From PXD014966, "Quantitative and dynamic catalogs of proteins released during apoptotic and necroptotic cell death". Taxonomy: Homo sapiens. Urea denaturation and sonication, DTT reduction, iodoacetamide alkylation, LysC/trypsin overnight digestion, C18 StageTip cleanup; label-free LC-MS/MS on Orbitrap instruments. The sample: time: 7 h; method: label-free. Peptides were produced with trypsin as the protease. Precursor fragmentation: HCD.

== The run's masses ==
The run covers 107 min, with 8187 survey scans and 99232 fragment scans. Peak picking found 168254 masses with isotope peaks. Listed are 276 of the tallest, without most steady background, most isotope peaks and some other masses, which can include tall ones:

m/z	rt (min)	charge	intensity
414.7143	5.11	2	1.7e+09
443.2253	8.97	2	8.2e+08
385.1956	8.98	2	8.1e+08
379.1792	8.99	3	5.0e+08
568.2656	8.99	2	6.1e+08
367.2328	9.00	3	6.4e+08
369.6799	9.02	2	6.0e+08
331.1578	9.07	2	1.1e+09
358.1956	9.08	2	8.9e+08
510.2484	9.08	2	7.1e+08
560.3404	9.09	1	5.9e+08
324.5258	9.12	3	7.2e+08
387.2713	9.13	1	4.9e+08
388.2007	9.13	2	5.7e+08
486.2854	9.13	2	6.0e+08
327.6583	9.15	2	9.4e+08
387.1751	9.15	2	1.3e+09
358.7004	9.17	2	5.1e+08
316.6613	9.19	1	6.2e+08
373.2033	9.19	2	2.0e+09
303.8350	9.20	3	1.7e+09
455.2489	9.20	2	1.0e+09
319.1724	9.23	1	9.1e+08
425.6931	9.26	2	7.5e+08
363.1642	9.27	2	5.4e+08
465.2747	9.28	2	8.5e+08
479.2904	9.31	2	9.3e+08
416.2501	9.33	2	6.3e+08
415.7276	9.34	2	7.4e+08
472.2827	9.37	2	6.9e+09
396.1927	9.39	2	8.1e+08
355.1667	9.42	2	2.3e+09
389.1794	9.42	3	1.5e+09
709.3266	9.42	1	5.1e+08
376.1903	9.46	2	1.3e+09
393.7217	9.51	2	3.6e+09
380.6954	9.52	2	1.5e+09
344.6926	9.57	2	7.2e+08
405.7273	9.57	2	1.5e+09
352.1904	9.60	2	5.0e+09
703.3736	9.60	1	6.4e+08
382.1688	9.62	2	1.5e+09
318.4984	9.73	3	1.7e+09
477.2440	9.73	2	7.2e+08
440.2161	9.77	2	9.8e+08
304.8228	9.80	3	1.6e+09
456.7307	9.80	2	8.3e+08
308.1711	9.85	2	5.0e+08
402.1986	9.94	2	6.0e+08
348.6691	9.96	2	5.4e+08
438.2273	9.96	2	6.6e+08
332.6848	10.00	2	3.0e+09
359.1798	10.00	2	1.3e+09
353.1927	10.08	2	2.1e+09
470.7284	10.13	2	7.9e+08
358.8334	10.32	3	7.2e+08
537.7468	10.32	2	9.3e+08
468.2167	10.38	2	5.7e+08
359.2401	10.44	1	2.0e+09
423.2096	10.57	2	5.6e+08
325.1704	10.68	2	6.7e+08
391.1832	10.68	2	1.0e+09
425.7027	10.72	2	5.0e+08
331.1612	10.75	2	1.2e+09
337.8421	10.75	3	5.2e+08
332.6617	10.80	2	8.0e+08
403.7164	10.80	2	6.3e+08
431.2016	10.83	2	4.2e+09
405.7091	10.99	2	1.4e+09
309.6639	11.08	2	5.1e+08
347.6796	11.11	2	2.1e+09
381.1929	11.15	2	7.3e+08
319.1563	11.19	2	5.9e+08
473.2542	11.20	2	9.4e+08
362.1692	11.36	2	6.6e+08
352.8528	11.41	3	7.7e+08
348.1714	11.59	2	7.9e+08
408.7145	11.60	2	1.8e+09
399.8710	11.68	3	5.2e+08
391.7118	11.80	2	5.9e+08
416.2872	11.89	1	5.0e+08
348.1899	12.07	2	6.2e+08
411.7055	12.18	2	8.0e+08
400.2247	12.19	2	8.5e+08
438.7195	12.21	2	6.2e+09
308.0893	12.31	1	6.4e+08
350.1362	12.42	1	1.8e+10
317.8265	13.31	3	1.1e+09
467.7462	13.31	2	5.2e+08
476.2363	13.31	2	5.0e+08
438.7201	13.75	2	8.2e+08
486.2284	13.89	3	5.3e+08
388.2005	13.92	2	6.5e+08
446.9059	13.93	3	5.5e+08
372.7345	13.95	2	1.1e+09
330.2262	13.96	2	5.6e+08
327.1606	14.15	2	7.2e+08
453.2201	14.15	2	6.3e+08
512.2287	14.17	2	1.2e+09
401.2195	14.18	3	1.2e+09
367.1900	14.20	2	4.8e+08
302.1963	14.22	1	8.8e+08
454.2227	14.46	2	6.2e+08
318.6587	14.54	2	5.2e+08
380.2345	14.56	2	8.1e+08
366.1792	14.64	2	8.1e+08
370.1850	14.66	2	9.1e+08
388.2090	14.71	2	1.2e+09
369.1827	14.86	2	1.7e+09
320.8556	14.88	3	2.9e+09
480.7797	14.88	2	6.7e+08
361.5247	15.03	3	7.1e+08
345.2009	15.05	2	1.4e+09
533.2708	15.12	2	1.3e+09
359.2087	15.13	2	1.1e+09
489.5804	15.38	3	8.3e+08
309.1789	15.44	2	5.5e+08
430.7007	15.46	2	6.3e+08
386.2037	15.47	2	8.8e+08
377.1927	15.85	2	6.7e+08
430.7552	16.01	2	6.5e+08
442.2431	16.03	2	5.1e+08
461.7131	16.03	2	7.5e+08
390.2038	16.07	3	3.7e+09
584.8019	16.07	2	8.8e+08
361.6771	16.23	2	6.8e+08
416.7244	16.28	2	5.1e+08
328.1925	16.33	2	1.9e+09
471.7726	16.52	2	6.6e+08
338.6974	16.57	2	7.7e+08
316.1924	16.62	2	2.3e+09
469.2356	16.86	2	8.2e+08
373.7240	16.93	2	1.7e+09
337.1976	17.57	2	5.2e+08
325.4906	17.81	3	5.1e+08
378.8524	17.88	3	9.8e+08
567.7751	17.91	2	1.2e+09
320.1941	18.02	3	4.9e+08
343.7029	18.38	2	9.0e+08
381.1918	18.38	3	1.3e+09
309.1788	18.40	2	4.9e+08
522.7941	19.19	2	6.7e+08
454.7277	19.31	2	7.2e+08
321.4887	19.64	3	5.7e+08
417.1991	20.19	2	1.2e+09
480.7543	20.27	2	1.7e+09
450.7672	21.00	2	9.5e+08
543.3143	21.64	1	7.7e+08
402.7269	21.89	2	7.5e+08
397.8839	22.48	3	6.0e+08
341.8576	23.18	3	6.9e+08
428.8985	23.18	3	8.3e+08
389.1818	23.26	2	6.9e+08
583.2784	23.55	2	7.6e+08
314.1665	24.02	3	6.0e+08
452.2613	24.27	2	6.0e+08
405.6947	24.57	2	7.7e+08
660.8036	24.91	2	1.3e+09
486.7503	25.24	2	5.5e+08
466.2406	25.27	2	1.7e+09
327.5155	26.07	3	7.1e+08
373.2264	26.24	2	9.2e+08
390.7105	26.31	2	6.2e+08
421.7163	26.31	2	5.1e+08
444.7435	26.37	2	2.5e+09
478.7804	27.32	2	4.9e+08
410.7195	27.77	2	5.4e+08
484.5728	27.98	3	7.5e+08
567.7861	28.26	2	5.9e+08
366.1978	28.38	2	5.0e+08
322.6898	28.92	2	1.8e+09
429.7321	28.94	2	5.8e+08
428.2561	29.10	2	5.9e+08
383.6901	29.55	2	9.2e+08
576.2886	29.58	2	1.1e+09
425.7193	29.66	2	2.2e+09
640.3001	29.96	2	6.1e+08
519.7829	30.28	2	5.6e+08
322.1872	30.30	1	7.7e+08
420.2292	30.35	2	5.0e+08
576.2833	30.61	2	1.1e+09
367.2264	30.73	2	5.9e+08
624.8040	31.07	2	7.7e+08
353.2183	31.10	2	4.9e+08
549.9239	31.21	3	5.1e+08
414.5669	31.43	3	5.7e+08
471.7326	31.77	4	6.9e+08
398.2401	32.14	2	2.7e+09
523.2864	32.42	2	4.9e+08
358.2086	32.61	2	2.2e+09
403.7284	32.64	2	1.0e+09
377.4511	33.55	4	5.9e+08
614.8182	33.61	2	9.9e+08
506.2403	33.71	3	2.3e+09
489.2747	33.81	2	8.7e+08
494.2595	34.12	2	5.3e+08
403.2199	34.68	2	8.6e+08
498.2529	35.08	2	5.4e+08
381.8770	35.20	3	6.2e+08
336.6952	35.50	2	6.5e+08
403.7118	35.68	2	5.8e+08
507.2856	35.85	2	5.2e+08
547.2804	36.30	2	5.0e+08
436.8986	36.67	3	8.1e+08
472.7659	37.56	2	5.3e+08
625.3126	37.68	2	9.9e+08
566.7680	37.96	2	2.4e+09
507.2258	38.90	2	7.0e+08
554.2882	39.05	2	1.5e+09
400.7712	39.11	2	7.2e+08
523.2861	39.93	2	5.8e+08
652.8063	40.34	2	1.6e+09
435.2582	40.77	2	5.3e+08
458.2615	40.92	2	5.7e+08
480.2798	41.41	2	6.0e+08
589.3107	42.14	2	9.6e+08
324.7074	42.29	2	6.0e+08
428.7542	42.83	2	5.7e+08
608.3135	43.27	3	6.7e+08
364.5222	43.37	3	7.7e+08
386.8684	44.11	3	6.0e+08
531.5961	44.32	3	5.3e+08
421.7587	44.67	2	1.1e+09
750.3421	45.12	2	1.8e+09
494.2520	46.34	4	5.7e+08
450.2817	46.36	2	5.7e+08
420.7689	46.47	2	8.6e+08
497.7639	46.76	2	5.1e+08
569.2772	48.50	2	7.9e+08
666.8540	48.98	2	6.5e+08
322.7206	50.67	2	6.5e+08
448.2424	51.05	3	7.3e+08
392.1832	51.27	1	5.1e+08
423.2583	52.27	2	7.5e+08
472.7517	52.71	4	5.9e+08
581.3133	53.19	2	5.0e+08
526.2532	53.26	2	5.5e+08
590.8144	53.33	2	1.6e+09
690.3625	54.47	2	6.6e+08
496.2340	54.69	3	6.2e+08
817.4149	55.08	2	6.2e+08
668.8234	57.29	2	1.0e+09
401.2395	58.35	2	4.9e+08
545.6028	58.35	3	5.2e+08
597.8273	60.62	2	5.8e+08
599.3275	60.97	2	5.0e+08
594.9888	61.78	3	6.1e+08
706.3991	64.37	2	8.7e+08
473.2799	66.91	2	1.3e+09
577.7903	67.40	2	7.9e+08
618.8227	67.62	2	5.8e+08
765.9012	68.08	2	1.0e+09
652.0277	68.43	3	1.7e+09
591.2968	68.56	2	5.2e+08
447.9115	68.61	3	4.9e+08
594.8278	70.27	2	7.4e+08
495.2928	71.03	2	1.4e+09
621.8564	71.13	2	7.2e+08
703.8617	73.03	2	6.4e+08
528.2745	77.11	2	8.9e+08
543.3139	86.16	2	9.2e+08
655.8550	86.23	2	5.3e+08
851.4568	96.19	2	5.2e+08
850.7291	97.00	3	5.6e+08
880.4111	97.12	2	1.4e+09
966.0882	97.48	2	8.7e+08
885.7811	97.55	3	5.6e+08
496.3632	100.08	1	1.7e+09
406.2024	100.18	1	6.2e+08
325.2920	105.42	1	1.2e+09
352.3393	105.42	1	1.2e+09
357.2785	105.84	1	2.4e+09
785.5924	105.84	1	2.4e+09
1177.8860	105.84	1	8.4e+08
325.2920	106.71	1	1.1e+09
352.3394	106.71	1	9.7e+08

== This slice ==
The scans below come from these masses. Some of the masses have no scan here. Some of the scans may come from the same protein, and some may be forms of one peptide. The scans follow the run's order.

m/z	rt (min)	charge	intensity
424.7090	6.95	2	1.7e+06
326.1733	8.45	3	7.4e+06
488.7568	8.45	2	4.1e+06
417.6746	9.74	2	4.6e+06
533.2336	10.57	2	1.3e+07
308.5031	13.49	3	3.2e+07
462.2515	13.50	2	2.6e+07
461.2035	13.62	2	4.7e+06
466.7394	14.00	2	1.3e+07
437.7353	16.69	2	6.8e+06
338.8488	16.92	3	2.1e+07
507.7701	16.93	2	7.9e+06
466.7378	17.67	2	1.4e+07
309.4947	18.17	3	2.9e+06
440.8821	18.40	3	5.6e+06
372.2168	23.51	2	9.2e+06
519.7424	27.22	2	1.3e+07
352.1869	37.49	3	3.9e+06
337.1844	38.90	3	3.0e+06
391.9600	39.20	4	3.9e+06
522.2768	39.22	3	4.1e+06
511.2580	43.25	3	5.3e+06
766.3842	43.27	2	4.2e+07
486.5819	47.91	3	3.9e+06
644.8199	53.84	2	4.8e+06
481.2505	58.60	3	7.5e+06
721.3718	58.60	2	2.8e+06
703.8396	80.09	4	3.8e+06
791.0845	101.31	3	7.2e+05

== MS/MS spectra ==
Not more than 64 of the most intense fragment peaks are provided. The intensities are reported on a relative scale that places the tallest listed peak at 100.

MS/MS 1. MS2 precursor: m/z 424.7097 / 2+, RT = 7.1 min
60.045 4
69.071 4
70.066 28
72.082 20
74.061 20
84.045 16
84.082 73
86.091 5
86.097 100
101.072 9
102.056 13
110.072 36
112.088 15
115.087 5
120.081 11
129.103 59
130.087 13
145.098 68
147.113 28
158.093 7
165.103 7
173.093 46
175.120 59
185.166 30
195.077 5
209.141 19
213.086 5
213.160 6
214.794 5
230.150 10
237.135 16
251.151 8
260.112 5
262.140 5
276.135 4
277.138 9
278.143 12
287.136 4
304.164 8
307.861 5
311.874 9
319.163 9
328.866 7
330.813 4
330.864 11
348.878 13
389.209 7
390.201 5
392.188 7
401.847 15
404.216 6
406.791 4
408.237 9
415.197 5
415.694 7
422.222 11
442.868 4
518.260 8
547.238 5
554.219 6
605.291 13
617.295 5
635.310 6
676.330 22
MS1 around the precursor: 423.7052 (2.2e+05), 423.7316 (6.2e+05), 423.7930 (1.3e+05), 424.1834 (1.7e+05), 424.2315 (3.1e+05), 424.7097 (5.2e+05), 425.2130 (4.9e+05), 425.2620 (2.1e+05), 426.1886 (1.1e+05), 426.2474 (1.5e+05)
ID: TAASGAAGDK
Estimated confidence: secure
Source protein: Cytoskeleton-associated protein 5 (CKAP5, Q14008)
Matched peaks: imm(S) (60.045), a1 (74.061), imm(K-NH3) (84.082), y1-H2O (129.103), y1-NH3 (130.087), a2 (145.098), y1 (147.113), b2 (173.093), y2 (262.140), internal-AASG (287.136), y3 (319.163), y4 (390.201), y6 (518.260), y7 (605.291), y8 (676.330)

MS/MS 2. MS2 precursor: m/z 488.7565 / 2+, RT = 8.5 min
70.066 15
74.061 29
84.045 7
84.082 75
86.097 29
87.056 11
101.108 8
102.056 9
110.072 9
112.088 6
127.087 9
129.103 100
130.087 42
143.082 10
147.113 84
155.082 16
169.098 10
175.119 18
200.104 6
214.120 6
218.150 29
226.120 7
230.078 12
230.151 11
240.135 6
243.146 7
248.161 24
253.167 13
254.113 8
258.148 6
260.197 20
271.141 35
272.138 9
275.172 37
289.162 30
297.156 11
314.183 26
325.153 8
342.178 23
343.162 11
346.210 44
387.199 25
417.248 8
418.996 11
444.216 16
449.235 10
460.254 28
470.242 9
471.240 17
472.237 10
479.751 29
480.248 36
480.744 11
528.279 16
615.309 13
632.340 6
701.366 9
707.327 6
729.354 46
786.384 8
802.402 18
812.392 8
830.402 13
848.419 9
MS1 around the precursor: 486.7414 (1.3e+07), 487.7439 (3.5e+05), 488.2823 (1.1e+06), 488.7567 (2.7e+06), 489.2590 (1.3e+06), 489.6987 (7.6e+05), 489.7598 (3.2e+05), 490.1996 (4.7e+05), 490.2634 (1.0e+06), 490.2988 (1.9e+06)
ID: IREESNTK
Estimated confidence: secure
Source protein: Vigilin (HDLBP, Q00341)
Matched peaks: imm(T) (74.061), imm(E-H2O) (84.045), imm(K-NH3) (84.082), imm(L/I) (86.097), imm(N) (87.056), imm(K) (101.108), imm(E) (102.056), imm(R-NH3) (112.088), y1-H2O (129.103), y1-NH3 (130.087), y1 (147.113), y2-H2O (230.151), y2 (248.161), b2-NH3 (253.167), y4 (449.235), prec-H2O++ (479.751), prec-NH3++ (480.248), b4 (528.279), b5 (615.309), y6 (707.327), b6 (729.354), a7 (802.402), b7-H2O (812.392), b7 (830.402)

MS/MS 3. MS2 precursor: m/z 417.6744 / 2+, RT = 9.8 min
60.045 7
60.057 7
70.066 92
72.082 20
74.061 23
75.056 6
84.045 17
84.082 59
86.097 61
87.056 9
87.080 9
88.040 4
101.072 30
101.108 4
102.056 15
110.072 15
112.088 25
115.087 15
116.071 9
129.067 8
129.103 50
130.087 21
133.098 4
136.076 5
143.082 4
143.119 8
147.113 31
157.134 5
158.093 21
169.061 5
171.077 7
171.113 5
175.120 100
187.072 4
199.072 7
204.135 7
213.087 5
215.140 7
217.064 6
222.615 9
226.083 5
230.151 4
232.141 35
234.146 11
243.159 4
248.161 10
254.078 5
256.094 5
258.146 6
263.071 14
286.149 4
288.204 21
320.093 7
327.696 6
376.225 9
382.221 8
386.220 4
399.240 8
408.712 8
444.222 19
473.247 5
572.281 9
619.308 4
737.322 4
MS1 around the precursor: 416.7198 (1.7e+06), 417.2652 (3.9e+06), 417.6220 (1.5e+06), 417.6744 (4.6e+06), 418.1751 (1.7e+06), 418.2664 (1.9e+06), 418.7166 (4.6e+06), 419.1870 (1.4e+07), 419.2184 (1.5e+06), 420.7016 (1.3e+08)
ID: M[+15.9949]DGAPDGR
Estimated confidence: secure
Source protein: SWI/SNF-related matrix-associated actin-dependent regulator of chromatin subfamily A member 5 (SMARCA5, O60264)
Matched peaks: imm(P) (70.066), imm(D) (88.040), imm(R-NH3) (112.088), y1-NH3 (158.093), y1 (175.120), b2-CH4SO (199.072), y4++ (222.615), y2 (232.141), b3-CH4SO (256.094), b2 (263.071), b3 (320.093), y4 (444.222), y6 (572.281)

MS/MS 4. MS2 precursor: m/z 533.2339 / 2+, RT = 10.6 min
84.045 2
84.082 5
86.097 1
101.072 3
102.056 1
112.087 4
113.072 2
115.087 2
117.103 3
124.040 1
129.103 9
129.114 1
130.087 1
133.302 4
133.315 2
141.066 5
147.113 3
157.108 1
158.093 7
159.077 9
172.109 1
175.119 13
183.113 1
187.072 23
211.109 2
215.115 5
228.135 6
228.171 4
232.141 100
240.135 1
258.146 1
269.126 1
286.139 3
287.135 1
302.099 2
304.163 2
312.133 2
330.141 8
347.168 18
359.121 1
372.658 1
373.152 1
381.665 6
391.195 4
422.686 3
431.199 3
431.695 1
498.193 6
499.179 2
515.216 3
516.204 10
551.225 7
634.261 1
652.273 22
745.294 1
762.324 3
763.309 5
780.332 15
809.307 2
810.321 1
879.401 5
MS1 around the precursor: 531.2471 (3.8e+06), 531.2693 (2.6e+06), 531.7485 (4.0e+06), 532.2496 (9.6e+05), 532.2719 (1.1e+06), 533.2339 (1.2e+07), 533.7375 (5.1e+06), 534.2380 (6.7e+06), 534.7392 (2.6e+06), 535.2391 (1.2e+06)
ID: GEVQTC[+57.0215]SER
Estimated confidence: secure
Source protein: V-type immunoglobulin domain-containing suppressor of T-cell activation (VSIR, Q9H7M9)
Matched peaks: imm(E-H2O) (84.045), imm(Q) (101.072), imm(E) (102.056), imm(R-NH3) (112.087), imm(R) (129.114), y1-H2O (157.108), y1-NH3 (158.093), a2 (159.077), y1 (175.119), b2 (187.072), a3 (258.146), b3 (286.139), y2-NH3 (287.135), y2 (304.163), y6-H2O++ (381.665), y3 (391.195), y7-H2O++ (431.199), y7-NH3++ (431.695), y4 (551.225), y5-H2O (634.261), y5 (652.273), y6-NH3 (763.309), y6 (780.332), y7 (879.401)

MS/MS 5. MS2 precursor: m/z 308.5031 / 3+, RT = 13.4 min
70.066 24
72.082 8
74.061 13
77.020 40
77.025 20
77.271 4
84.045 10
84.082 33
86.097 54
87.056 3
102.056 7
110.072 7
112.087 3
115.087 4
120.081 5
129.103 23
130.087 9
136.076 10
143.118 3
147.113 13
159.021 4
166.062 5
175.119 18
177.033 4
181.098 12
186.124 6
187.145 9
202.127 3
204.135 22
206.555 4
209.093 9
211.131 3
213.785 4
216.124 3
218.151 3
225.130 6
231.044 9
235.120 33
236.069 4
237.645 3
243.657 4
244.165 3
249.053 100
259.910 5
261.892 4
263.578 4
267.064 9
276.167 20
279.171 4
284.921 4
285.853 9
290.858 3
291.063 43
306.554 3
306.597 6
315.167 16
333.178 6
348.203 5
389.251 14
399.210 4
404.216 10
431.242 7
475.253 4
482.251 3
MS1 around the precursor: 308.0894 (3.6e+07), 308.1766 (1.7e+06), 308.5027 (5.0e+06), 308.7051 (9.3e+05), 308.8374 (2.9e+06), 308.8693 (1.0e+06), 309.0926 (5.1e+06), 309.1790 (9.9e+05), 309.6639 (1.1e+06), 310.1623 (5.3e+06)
ID: PHITAAEGK
Estimated confidence: secure
Source protein: MICOS complex subunit MIC60 (IMMT, Q16891)
Matched peaks: imm(P) (70.066), y1++ (74.061), imm(E-H2O) (84.045), imm(K-NH3) (84.082), imm(L/I) (86.097), imm(E) (102.056), imm(H) (110.072), y1-H2O (129.103), y1-NH3 (130.087), y1 (147.113), y2-H2O (186.124), y2 (204.135), b4-H2O++ (216.124), b4++ (225.130), b2 (235.120), y3-H2O (315.167), y3 (333.178), b3 (348.203), y4 (404.216), b4-H2O (431.242), y5 (475.253)

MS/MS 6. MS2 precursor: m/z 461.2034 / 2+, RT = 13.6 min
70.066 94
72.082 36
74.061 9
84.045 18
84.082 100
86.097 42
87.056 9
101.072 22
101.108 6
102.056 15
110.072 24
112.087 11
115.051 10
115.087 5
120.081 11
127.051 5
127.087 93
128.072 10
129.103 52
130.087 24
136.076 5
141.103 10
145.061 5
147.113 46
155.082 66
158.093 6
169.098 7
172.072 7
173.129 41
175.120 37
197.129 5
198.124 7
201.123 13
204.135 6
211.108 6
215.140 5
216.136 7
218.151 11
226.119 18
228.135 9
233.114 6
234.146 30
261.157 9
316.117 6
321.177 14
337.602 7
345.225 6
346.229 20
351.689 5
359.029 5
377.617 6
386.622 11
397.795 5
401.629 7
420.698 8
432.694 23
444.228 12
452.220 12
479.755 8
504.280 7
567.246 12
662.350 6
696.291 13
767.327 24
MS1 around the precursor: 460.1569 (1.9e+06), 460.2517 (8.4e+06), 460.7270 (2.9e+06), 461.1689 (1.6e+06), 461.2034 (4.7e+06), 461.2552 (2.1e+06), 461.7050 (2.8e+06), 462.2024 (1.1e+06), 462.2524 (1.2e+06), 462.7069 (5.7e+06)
ID: GPAEDMSSK
Estimated confidence: secure
Source protein: Cytoskeleton-associated protein 5 (CKAP5, Q14008)
Matched peaks: imm(P) (70.066), imm(E-H2O) (84.045), imm(K-NH3) (84.082), imm(K) (101.108), imm(E) (102.056), a2 (127.087), y1-H2O (129.103), y1-NH3 (130.087), internal-PA-CO (141.103), y1 (147.113), b2 (155.082), internal-PA (169.098), a3 (198.124), y2-H2O (216.136), b3 (226.119), y2 (234.146), internal-AED (316.117), y3 (321.177), y8++ (432.694), y4 (452.220), y5 (567.246), y6 (696.291), y7 (767.327)

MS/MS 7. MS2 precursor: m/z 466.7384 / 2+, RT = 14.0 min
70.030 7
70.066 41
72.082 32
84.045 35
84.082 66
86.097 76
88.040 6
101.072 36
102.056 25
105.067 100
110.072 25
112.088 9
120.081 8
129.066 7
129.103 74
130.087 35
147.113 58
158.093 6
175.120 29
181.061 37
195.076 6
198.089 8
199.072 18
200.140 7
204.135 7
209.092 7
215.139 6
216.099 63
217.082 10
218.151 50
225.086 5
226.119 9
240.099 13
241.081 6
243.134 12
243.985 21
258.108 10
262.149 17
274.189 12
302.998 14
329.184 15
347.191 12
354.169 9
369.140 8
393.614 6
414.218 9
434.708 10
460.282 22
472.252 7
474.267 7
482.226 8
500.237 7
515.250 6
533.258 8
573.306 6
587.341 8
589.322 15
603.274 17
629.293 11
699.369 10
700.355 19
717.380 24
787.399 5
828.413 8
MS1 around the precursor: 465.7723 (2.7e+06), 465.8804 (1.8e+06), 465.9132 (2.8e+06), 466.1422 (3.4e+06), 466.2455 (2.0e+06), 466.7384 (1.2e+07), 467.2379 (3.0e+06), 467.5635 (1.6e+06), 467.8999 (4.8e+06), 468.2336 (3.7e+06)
ID: SQQELEAK
Estimated confidence: secure
Source protein: Cytoskeleton-associated protein 5 (CKAP5, Q14008)
Matched peaks: imm(E-H2O) (84.045), imm(K-NH3) (84.082), imm(L/I) (86.097), imm(Q) (101.072), imm(E) (102.056), y1-H2O (129.103), y1-NH3 (130.087), y1 (147.113), b2-H2O (198.089), b2-NH3 (199.072), y2-H2O (200.140), b2 (216.099), y2 (218.151), y3-H2O (329.184), y3 (347.191), y7-H2O++ (414.218), y4 (460.282), internal-QELE (500.237), y5 (589.322), y6-H2O (699.369), y6-NH3 (700.355), y6 (717.380), y7-NH3 (828.413)

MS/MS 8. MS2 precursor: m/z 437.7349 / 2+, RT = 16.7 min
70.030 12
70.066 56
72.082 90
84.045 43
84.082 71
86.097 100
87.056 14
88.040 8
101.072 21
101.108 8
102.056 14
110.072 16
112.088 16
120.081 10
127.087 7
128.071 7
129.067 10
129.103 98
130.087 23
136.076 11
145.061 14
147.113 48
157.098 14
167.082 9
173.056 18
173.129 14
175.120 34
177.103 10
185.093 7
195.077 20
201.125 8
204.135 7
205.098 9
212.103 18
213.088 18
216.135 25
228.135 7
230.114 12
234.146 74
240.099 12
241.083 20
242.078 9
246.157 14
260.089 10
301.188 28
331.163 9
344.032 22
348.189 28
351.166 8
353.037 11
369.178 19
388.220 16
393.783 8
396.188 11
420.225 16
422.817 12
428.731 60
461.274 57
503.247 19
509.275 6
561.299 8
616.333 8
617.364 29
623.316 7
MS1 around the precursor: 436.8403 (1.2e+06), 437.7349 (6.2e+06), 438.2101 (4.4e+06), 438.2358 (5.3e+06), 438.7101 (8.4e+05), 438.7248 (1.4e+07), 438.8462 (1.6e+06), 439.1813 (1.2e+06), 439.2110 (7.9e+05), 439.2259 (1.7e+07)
ID: QEGVLNSK
Estimated confidence: secure
Source protein: Thimet oligopeptidase (THOP1, P52888)
Matched peaks: imm(V) (72.082), imm(E-H2O) (84.045), imm(K-NH3) (84.082), imm(L/I) (86.097), imm(N) (87.056), a1 (101.072), imm(K) (101.108), imm(E) (102.056), y1-H2O (129.103), y1-NH3 (130.087), y1 (147.113), internal-GV (157.098), y2-H2O (216.135), internal-LN (228.135), a2 (230.114), y2 (234.146), b2-H2O (240.099), b2-NH3 (241.083), y3-NH3 (331.163), y3 (348.189), b4-H2O (396.188), prec-H2O++ (428.731), y4 (461.274), b5-H2O (509.275), y6 (617.364), b6-H2O (623.316)

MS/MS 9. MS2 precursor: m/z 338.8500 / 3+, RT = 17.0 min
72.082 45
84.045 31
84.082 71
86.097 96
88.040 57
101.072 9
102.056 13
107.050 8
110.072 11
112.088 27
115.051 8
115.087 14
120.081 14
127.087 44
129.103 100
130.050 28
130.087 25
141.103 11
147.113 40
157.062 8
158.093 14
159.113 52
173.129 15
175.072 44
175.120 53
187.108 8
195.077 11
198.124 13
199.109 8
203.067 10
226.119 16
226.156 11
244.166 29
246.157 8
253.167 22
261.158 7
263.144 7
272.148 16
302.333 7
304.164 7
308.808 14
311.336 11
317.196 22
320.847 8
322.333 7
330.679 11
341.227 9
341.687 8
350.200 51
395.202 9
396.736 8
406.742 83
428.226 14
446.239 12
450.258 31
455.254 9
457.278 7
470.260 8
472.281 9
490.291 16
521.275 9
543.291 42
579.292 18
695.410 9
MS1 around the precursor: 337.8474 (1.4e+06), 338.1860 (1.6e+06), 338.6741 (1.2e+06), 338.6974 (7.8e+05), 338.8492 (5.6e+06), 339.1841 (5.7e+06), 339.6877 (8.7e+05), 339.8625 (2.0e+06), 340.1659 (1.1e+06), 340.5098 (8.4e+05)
ID: DSLRPEAAR
Estimated confidence: secure
Source protein: Thimet oligopeptidase (THOP1, P52888)
Matched peaks: imm(E-H2O) (84.045), imm(L/I) (86.097), a1 (88.040), imm(E) (102.056), imm(R-NH3) (112.088), y1-NH3 (158.093), a2 (175.072), y1 (175.120), b2 (203.067), y2 (246.157), y5-H2O++ (263.144), y5++ (272.148), y3 (317.196), y6-NH3++ (341.687), y6++ (350.200), y7++ (406.742), y4-H2O (428.226), y4 (446.239), y8++ (450.258), y5 (543.291)

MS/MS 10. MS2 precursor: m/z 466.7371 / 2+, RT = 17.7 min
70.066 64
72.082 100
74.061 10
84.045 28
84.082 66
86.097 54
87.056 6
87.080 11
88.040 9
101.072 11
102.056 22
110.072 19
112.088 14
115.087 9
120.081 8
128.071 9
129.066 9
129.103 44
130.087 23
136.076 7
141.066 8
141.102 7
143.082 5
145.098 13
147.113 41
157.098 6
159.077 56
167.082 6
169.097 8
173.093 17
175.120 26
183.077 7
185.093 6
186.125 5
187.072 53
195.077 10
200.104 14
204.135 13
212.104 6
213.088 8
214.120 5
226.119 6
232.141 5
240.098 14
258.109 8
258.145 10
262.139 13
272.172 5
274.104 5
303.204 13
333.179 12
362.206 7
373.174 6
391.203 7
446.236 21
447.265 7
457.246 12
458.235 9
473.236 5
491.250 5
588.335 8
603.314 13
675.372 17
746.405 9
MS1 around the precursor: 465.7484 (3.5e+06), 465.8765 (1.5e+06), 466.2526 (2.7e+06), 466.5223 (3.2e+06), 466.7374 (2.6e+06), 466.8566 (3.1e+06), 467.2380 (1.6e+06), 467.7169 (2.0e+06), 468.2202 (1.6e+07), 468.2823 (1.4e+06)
ID: DAASGEVVGK
Estimated confidence: secure
Source protein: Thimet oligopeptidase (THOP1, P52888)
Matched peaks: imm(V) (72.082), imm(E-H2O) (84.045), imm(K-NH3) (84.082), a1 (88.040), imm(E) (102.056), y1-H2O (129.103), y1-NH3 (130.087), y1 (147.113), a2 (159.077), y2-H2O (186.125), b2 (187.072), y2 (204.135), b3-H2O (240.098), b3 (258.109), internal-SGE (274.104), y3 (303.204), internal-SGEV (373.174), y6 (588.335), y7 (675.372), y8 (746.405)

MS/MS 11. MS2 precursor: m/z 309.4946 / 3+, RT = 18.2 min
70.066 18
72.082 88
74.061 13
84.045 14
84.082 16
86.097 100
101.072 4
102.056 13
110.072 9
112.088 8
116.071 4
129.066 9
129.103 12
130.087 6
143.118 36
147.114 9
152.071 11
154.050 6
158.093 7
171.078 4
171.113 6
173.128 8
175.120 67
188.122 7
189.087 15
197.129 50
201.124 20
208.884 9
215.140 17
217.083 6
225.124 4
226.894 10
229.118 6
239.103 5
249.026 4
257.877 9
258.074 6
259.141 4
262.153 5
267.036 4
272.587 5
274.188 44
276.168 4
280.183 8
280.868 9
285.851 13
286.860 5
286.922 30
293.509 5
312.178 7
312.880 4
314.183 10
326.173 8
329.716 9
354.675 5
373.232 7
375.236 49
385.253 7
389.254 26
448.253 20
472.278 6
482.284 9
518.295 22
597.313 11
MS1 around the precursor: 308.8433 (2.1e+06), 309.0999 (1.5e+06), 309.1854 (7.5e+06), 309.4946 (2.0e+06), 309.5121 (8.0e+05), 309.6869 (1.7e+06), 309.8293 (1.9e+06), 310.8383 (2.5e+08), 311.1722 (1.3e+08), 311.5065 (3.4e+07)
ID: LSEDGLHR
Estimated confidence: secure
Source protein: Transcription factor ETV6 (ETV6, P41212)
Matched peaks: imm(E-H2O) (84.045), imm(L/I) (86.097), imm(E) (102.056), imm(H) (110.072), imm(R-NH3) (112.088), y1-NH3 (158.093), a2 (173.128), y1 (175.120), b2 (201.124), y2 (312.178), y6-H2O++ (354.675), y4 (482.284), y5 (597.313)

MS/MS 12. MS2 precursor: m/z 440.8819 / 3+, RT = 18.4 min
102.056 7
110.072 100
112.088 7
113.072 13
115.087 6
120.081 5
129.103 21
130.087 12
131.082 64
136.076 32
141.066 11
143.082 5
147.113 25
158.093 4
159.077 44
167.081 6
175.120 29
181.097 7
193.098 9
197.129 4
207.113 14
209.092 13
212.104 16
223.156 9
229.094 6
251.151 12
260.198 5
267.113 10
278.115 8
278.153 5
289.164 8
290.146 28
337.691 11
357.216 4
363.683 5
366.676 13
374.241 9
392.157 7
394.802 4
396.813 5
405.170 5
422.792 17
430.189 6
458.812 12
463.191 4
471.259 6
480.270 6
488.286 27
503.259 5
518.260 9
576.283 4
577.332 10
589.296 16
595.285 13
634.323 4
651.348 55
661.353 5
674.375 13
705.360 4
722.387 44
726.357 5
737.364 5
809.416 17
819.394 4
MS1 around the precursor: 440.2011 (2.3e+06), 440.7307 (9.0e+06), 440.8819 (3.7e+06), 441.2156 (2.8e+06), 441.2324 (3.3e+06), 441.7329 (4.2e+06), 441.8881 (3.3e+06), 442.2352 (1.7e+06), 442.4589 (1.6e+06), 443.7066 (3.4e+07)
ID: HLNTEHALDDR
Estimated confidence: secure
Source protein: Forkhead box protein P4 (FOXP4, Q8IVH2)
Matched peaks: imm(E) (102.056), imm(H) (110.072), imm(R-NH3) (112.088), y1-NH3 (158.093), y1 (175.120), a2 (223.156), b2 (251.151), y2 (290.146), y6++ (363.683), b6++ (366.676), y3 (405.170), y4 (518.260), y5 (589.296), b5 (595.285), y6 (726.357)
Further peaks fit a co-eluting peptide: ASAYNNLK [z=2] - y1 (147.113), b2 (159.077), y2 (260.198), y3 (374.241), y4 (488.286), y5 (651.348), y6 (722.387), y7 (809.416)

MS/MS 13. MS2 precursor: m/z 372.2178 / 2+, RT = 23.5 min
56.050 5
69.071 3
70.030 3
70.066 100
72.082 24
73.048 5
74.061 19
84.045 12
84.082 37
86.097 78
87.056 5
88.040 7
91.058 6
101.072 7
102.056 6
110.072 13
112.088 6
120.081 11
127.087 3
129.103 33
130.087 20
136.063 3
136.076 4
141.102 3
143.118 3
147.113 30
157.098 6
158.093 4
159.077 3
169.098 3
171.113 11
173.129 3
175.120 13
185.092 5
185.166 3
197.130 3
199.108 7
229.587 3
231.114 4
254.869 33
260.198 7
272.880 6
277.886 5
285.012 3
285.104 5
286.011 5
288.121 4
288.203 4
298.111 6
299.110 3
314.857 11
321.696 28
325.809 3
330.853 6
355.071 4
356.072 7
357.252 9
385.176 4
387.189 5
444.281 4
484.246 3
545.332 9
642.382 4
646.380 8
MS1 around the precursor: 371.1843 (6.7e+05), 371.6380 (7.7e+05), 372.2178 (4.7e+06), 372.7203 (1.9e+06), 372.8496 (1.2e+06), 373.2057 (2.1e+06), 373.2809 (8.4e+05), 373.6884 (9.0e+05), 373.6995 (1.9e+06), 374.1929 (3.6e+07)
ID: TPTSPLK
Estimated confidence: favoured
Lower-ranked matches: TPTSPIK [outside chance]
Leucine and isoleucine cannot be told apart here.
Source protein: SWI/SNF-related matrix-associated actin-dependent regulator of chromatin subfamily A member 5 (SMARCA5, O60264) (or a close relative)
Matched peaks under the best match: imm(P) (70.066), a1 (74.061), imm(K-NH3) (84.082), imm(L/I) (86.097), y1-H2O (129.103), y1-NH3 (130.087), y1 (147.113), internal-SP-CO (157.098), a2 (171.113), internal-SP (185.092), b2 (199.108), y2 (260.198), y6++ (321.696), y3 (357.252), b4 (387.189), y4 (444.281), b5 (484.246), y5 (545.332), y6 (642.382)

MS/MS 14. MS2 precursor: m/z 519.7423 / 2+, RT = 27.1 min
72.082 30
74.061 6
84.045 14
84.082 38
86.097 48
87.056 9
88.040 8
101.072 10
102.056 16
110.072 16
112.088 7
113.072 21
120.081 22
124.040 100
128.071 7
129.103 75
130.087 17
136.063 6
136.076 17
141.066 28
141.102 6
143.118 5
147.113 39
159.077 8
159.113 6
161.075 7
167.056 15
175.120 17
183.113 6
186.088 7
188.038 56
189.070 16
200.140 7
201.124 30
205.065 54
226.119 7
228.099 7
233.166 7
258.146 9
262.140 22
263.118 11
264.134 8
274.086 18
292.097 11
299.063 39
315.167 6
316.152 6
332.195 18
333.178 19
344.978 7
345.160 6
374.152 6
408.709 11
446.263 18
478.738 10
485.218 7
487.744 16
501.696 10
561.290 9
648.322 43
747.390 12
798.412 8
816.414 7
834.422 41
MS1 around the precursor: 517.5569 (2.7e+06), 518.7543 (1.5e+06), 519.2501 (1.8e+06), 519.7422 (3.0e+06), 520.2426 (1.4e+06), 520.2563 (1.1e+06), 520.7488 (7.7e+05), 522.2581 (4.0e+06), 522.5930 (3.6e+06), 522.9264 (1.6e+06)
ID: GM[+15.9949]SVSDLADK
Estimated confidence: secure
Source protein: MICOS complex subunit MIC60 (IMMT, Q16891)
Matched peaks: imm(V) (72.082), imm(K-NH3) (84.082), imm(L/I) (86.097), imm(D) (88.040), y1-H2O (129.103), y1-NH3 (130.087), b2-CH4SO (141.066), y1 (147.113), b2 (205.065), b3-CH4SO (228.099), y2 (262.140), b3-H2O (274.086), b3 (292.097), y3-H2O (315.167), y3-NH3 (316.152), y3 (333.178), y8-H2O++ (408.709), y4 (446.263), prec-CH4SO++ (487.744), y5 (561.290), y6 (648.322), y7 (747.390), y8-H2O (816.414), y8 (834.422)

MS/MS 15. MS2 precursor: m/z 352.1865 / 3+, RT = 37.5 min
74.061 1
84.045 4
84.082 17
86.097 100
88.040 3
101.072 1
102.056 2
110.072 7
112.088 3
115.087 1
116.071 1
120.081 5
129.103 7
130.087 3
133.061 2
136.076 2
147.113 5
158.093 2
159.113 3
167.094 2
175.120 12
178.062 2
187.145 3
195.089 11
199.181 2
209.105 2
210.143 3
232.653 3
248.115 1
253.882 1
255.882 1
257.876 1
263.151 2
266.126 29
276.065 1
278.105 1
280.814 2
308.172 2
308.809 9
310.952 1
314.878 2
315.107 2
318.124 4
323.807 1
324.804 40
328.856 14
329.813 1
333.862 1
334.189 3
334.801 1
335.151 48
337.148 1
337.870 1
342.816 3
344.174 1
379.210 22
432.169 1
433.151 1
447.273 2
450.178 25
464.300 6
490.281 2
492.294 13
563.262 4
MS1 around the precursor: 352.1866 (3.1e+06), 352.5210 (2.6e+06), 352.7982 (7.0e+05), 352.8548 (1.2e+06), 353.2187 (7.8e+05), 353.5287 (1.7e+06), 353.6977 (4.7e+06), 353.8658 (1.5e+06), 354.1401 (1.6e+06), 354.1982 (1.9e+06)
ID: GHALLIDC[+57.0215]R
Estimated confidence: secure
Source protein: Galactokinase (GALK1, P51570)
Matched peaks: imm(L/I) (86.097), imm(D) (88.040), imm(H) (110.072), imm(R-NH3) (112.088), y1-NH3 (158.093), a2 (167.094), y1 (175.120), b2 (195.089), internal-HA (209.105), b3-H2O (248.115), b3 (266.126), internal-DC[+57.0215] (276.065), y2-NH3 (318.124), y2 (335.151), b4 (379.210), y3-H2O (432.169), y3-NH3 (433.151), y3 (450.178), a5 (464.300), b5 (492.294), y4 (563.262)

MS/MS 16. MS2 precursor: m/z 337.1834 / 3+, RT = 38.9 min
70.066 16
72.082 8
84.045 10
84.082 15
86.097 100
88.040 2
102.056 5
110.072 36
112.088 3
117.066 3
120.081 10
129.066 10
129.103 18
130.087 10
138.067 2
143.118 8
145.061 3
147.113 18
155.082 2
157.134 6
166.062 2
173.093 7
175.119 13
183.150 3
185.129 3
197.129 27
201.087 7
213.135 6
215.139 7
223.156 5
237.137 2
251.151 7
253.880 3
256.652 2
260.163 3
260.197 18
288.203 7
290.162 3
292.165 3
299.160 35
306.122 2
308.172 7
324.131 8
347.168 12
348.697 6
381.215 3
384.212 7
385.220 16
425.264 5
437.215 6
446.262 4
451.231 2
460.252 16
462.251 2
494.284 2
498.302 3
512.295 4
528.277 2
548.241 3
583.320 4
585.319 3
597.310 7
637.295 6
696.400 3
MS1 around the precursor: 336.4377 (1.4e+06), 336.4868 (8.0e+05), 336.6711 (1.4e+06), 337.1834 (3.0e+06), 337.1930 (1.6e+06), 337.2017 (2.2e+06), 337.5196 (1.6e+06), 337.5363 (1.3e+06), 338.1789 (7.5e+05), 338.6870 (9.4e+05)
ID: EIAVHIGDR
Estimated confidence: probable
Source protein: Cytoskeleton-associated protein 5 (CKAP5, Q14008)
Matched peaks: imm(V) (72.082), imm(E-H2O) (84.045), imm(L/I) (86.097), imm(D) (88.040), a1 (102.056), imm(H) (110.072), imm(R-NH3) (112.088), internal-IA-CO (157.134), y1 (175.119), internal-IA (185.129), a2 (215.139), internal-HI-CO (223.156), internal-VH (237.137), internal-HI (251.151), y5++ (299.160), internal-AVH (308.172), y3 (347.168), y6++ (348.697), y7++ (384.212), y4 (460.252), y5 (597.310)
Further peaks fit a co-eluting peptide: RLDLSHLR [z=3] - y2 (288.203), b3 (385.220), y3 (425.264), b4 (498.302), y4 (512.295)

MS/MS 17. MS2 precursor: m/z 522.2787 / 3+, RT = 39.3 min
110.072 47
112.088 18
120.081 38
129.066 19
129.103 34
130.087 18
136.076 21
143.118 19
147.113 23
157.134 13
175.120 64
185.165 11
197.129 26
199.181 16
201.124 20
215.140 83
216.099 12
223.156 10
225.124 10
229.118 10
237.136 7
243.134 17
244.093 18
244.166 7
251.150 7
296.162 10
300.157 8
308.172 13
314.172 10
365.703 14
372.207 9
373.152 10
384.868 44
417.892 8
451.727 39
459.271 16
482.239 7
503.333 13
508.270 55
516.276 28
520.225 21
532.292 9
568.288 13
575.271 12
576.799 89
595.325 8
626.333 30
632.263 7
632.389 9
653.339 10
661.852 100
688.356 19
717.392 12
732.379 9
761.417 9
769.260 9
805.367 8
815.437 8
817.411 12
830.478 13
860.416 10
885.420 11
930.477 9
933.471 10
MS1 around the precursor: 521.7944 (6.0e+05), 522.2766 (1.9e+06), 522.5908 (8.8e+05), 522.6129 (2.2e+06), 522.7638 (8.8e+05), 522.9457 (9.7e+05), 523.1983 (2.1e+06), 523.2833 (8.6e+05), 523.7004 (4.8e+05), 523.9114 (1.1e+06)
Compared with scan 16, the neutral mass is about 555.29 Da heavier. Shared peaks include that scan's y1. Shifted by that mass, divided by the ion's charge: scan 16's y5++ to 576.799 (y10++ here), y6++ to 626.333 (y11++ here), y7++ to 661.852 (y12++ here).
ID: EIAVHIGDRDNAVR
Estimated confidence: secure
Source protein: Cytoskeleton-associated protein 5 (CKAP5, Q14008)
Matched peaks: imm(H) (110.072), imm(R-NH3) (112.088), y1 (175.120), a2 (215.140), internal-HI-CO (223.156), b2-H2O (225.124), internal-VH (237.136), b2 (243.134), internal-HI (251.150), b3-H2O (296.162), internal-AVH (308.172), b3 (314.172), y6++ (365.703), y11+++ (417.892), y8++ (451.727), y4 (459.271), y9++ (508.270), prec-H2O+++ (516.276), b5-H2O (532.292), y10-NH3++ (568.288), y10++ (576.799), y11++ (626.333), y12-NH3++ (653.339), y12++ (661.852), y8-NH3 (885.420)

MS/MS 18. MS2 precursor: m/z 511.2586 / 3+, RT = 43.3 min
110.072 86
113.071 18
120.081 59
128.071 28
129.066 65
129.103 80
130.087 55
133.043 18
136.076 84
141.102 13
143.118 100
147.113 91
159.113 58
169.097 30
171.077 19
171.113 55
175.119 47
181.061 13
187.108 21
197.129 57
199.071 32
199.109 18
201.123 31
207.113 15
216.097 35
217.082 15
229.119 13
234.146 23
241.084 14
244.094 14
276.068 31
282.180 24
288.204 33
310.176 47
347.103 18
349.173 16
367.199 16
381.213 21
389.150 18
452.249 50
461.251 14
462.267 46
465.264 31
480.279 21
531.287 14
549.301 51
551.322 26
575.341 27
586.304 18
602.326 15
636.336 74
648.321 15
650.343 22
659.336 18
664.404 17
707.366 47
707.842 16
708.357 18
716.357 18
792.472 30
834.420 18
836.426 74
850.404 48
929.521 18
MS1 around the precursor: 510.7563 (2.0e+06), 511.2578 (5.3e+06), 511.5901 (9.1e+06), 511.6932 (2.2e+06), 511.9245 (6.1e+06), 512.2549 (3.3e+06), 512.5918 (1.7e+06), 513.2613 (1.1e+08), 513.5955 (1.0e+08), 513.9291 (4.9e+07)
ID: PTPALSEEASSSSIR
Estimated confidence: secure
Source protein: MICOS complex subunit MIC60 (IMMT, Q16891)
Matched peaks: a2 (171.113), y1 (175.119), b2 (199.109), internal-PAL (282.180), y2 (288.204), b4 (367.199), y4 (462.267), b5 (480.279), y5-H2O (531.287), y5 (549.301), y6 (636.336), y7 (707.366)

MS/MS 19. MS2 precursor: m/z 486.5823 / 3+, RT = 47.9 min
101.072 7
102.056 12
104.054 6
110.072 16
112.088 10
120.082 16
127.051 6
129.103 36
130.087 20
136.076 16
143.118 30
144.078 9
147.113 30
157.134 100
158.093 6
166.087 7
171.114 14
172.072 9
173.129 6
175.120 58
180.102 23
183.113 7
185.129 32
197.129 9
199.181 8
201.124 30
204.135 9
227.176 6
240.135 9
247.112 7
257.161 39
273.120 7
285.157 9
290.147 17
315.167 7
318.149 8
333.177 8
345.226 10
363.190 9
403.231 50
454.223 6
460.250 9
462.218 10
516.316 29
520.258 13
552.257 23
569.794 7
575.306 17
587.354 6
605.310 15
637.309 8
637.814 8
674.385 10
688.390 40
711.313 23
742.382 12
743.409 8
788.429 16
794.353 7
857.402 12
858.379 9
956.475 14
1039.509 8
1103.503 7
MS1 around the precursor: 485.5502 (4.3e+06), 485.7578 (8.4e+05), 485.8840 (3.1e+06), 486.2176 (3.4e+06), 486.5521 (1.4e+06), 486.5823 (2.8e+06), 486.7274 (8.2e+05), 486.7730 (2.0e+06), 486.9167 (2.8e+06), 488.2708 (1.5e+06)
ID: ALAVM[+15.9949]VDHLESEK
Estimated confidence: secure
Source protein: Cytoskeleton-associated protein 5 (CKAP5, Q14008)
Matched peaks: imm(E) (102.056), imm(M) (104.054), imm(H) (110.072), y1-H2O (129.103), y1-NH3 (130.087), y1 (147.113), a2 (157.134), b2 (185.129), internal-AVM[+15.9949] (318.149), y3 (363.190), y9-CH4SO++ (520.258), y9++ (552.257), y5 (605.310), y11++ (637.309), y11++ 13C (637.814), y6 (742.382), y7 (857.402), y8 (956.475), y9-CH4SO (1039.509), y9 (1103.503)

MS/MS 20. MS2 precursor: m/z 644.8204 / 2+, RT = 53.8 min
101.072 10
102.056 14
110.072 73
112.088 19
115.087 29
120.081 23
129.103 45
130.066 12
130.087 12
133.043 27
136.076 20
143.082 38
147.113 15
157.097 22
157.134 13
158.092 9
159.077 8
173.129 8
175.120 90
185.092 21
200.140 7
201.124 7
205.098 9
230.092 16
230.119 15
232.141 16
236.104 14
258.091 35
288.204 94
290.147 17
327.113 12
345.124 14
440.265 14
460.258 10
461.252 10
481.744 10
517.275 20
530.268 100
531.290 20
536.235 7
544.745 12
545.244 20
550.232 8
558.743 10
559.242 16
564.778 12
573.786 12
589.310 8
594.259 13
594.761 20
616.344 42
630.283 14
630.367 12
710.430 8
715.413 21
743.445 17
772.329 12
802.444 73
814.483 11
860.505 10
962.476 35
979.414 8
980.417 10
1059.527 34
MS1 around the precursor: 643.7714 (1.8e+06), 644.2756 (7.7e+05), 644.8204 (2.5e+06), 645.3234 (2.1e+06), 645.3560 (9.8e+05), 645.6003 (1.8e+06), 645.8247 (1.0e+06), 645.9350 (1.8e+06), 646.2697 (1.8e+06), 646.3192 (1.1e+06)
ID: AASPC[+57.0215]SVVNDLR
Estimated confidence: secure
Source protein: Thimet oligopeptidase (THOP1, P52888)
Matched peaks: imm(R-NH3) (112.088), a2 (115.087), imm(C(cam)) (133.043), b2 (143.082), internal-SP-CO (157.097), y1-NH3 (158.092), internal-AS (159.077), y1 (175.120), internal-SP (185.092), internal-PC[+57.0215] (258.091), y2 (288.204), internal-SPC[+57.0215]-H2O (327.113), internal-SPC[+57.0215] (345.124), y8++ (481.744), y4 (517.275), y9++ (530.268), y10-H2O++ (564.778), y10++ (573.786), y5 (616.344), y6 (715.413), y7 (802.444), y8 (962.476), y9 (1059.527)

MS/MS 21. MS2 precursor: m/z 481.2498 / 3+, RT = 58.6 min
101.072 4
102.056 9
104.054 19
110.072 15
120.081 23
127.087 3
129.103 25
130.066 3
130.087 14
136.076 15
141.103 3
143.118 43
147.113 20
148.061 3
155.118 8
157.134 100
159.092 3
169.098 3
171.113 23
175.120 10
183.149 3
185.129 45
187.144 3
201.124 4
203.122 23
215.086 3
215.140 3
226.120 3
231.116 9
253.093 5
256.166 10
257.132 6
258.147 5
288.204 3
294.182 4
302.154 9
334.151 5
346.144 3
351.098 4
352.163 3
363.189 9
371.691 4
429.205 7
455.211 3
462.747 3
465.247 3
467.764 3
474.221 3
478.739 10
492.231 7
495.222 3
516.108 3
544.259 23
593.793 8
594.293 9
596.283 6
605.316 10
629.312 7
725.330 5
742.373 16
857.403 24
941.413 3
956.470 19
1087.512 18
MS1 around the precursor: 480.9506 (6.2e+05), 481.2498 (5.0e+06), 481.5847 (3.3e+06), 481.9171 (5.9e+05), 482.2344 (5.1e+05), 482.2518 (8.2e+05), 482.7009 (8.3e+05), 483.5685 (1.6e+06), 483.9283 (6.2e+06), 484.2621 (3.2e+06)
Compared with scan 19, this peptide measures about 16.00 Da lighter. Shared peaks include scan 19's b2, y1, y3, y5, y6, y7 and y8. Moved by the same mass, divided by the ion's charge: scan 19's y9 to 1087.512, y9++ to 544.259, y11++ to 629.312.
ID: ALAVMVDHLESEK
Estimated confidence: secure
Source protein: Cytoskeleton-associated protein 5 (CKAP5, Q14008)
Matched peaks: imm(E) (102.056), imm(M) (104.054), imm(H) (110.072), y1-H2O (129.103), y1-NH3 (130.087), internal-AV-CO (143.118), y1 (147.113), a2 (157.134), internal-AV (171.113), b2 (185.129), internal-VM-CO (203.122), internal-VM (231.116), internal-DH (253.093), b3 (256.166), y2-H2O (258.147), internal-AVM (302.154), internal-MVD (346.144), internal-VDH (352.163), y3 (363.189), y6++ (371.691), y7++ (429.205), internal-VDHL (465.247), y4-H2O (474.221), y8++ (478.739), y4 (492.231), internal-DHLE (495.222), y9++ (544.259), y10++ (593.793), y10++ 13C (594.293), y5 (605.316), y11++ (629.312), y6 (742.373), y7 (857.403), y8 (956.470), y9 (1087.512)

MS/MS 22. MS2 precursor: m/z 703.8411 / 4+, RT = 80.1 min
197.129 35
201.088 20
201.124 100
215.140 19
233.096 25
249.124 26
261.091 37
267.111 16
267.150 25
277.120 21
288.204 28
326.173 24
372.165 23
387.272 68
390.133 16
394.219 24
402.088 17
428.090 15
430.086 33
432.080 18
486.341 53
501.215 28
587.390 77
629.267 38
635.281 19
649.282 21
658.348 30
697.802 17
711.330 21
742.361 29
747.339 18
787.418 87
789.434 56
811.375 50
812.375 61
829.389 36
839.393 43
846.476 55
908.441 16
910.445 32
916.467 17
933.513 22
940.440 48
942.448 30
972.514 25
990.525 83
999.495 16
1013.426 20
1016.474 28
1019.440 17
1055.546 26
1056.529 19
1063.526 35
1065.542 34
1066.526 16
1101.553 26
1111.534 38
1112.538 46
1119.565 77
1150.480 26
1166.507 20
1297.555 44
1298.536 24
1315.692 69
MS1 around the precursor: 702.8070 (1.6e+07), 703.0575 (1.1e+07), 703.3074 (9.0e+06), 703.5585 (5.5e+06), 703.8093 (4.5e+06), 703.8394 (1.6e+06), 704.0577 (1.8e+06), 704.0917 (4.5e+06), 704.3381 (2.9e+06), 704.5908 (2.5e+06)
ID: SIMEEC[+57.0215]GGVHIHFPVEGSGSDTVVIR
Estimated confidence: probable
Source protein: Vigilin (HDLBP, Q00341)
Matched peaks: b2 (201.124), y2 (288.204), internal-PVE (326.173), y3 (387.272), internal-MEE (390.133), y4 (486.341), y5 (587.390), y13++ (658.348), y8 (846.476), y10-H2O (972.514), y10 (990.525), y11-H2O (1101.553), y11 (1119.565), y13 (1315.692)
Further peaks fit a co-eluting peptide: FEPIHGNFLLTGAYDNTAK [z=3] - b2 (277.120), y6 (711.330), y8 (839.393), y9 (940.440), b8 (942.448)

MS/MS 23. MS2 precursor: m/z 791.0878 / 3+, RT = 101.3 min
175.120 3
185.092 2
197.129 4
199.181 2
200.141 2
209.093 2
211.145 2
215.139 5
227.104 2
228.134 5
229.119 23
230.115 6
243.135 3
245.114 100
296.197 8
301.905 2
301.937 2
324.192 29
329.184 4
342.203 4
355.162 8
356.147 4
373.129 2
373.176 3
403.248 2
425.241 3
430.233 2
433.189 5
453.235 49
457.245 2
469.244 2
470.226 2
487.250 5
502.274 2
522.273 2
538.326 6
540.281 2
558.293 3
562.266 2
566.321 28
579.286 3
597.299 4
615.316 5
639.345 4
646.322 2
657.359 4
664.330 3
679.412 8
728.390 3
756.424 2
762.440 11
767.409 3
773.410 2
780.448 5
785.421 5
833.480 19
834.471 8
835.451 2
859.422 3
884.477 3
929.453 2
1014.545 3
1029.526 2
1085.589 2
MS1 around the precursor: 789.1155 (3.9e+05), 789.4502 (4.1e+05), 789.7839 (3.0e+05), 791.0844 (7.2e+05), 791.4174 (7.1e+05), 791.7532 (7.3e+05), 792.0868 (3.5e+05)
ID: Q[-17.0265]IVEILTAYASAVGIGTTQVQPE
Estimated confidence: favoured
Source protein: MICOS complex subunit MIC60 (IMMT, Q16891), if the peptide is right
Matched peaks: a2 (197.129), internal-QV-CO (200.141), internal-LT (215.139), y2-H2O (227.104), internal-QV (228.134), internal-VE (229.119), internal-TQ (230.115), internal-EI (243.135), y2 (245.114), a3 (296.197), b3 (324.192), internal-TQV (329.184), internal-IVE (342.203), y3-H2O (355.162), y3-NH3 (356.147), y3 (373.176), a4 (425.241), internal-TTQV (430.233), b4 (453.235), internal-TQVQ (457.245), a5 (538.326), b5 (566.321), b6 (679.412), b7-H2O (762.440), b7 (780.448), prec-NH3+++ (785.421), b8-H2O (833.480), b8-NH3 (834.471), y8 (859.422), b9 (1014.545), y10 (1029.526), b10 (1085.589)

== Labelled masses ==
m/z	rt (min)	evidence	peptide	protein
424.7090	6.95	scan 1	TAASGAAGDK	CKAP5
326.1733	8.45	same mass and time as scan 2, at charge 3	IREESNTK	HDLBP
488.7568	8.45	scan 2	IREESNTK	HDLBP
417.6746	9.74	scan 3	M[+15.9949]DGAPDGR	SMARCA5
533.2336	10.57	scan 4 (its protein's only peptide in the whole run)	GEVQTC[+57.0215]SER	VSIR (rests on one peptide)
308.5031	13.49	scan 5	PHITAAEGK	IMMT
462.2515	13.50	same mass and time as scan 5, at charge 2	PHITAAEGK	IMMT
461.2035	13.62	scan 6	GPAEDMSSK	CKAP5
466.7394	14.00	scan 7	SQQELEAK	CKAP5
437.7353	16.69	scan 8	QEGVLNSK	THOP1
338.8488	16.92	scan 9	DSLRPEAAR	THOP1
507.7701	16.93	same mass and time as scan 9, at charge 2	DSLRPEAAR	THOP1
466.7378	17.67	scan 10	DAASGEVVGK	THOP1
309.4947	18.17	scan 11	LSEDGLHR	ETV6
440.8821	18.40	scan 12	HLNTEHALDDR	FOXP4
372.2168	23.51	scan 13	TPTSPLK (I or L uncertain)	SMARCA5 (or a close relative)
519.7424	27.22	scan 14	GM[+15.9949]SVSDLADK	IMMT
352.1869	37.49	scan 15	GHALLIDC[+57.0215]R	GALK1
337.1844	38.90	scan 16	EIAVHIGDR	CKAP5
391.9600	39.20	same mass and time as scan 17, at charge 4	EIAVHIGDRDNAVR	CKAP5
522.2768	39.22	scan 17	EIAVHIGDRDNAVR	CKAP5
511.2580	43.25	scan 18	PTPALSEEASSSSIR	IMMT
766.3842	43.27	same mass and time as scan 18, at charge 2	PTPALSEEASSSSIR	IMMT
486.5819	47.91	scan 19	ALAVM[+15.9949]VDHLESEK	CKAP5
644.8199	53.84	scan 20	AASPC[+57.0215]SVVNDLR	THOP1
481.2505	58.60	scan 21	ALAVMVDHLESEK	CKAP5
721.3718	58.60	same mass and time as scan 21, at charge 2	ALAVMVDHLESEK	CKAP5
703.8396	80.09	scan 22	SIMEEC[+57.0215]GGVHIHFPVEGSGSDTVVIR	HDLBP
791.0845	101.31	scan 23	Q[-17.0265]IVEILTAYASAVGIGTTQVQPE (uncertain)	IMMT, if the peptide is right

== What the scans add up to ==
- Scans 1, 6, 7, 16, 17, 19 and 21: 6 peptides of Cytoskeleton-associated protein 5 (CKAP5, Q14008). These scans cover residues 234-241, 521-530, 1223-1235, 1370-1383 and 1455-1463 of its 2032 residues.
- Scans 2 and 22: 2 peptides of Vigilin (HDLBP, Q00341). These scans cover residues 607-614 and 678-703 of its 1268 residues.
- Scans 3 and 13: 2 peptides of SWI/SNF-related matrix-associated actin-dependent regulator of chromatin subfamily A member 5 (SMARCA5, O60264). These scans cover residues 113-119 and 1037-1044 of its 1052 residues. 1 of the peptides could also come from a close relative.
- Scans 5, 14 and 18: 3 peptides of MICOS complex subunit MIC60 (IMMT, Q16891). These scans cover residues 181-195, 322-330 and 386-395 of its 758 residues. Scan 23 may belong here too.
- Scans 8, 9, 10 and 20: 4 peptides of Thimet oligopeptidase (THOP1, P52888). These scans cover residues 14-25, 132-140, 401-410 and 629-636 of its 689 residues.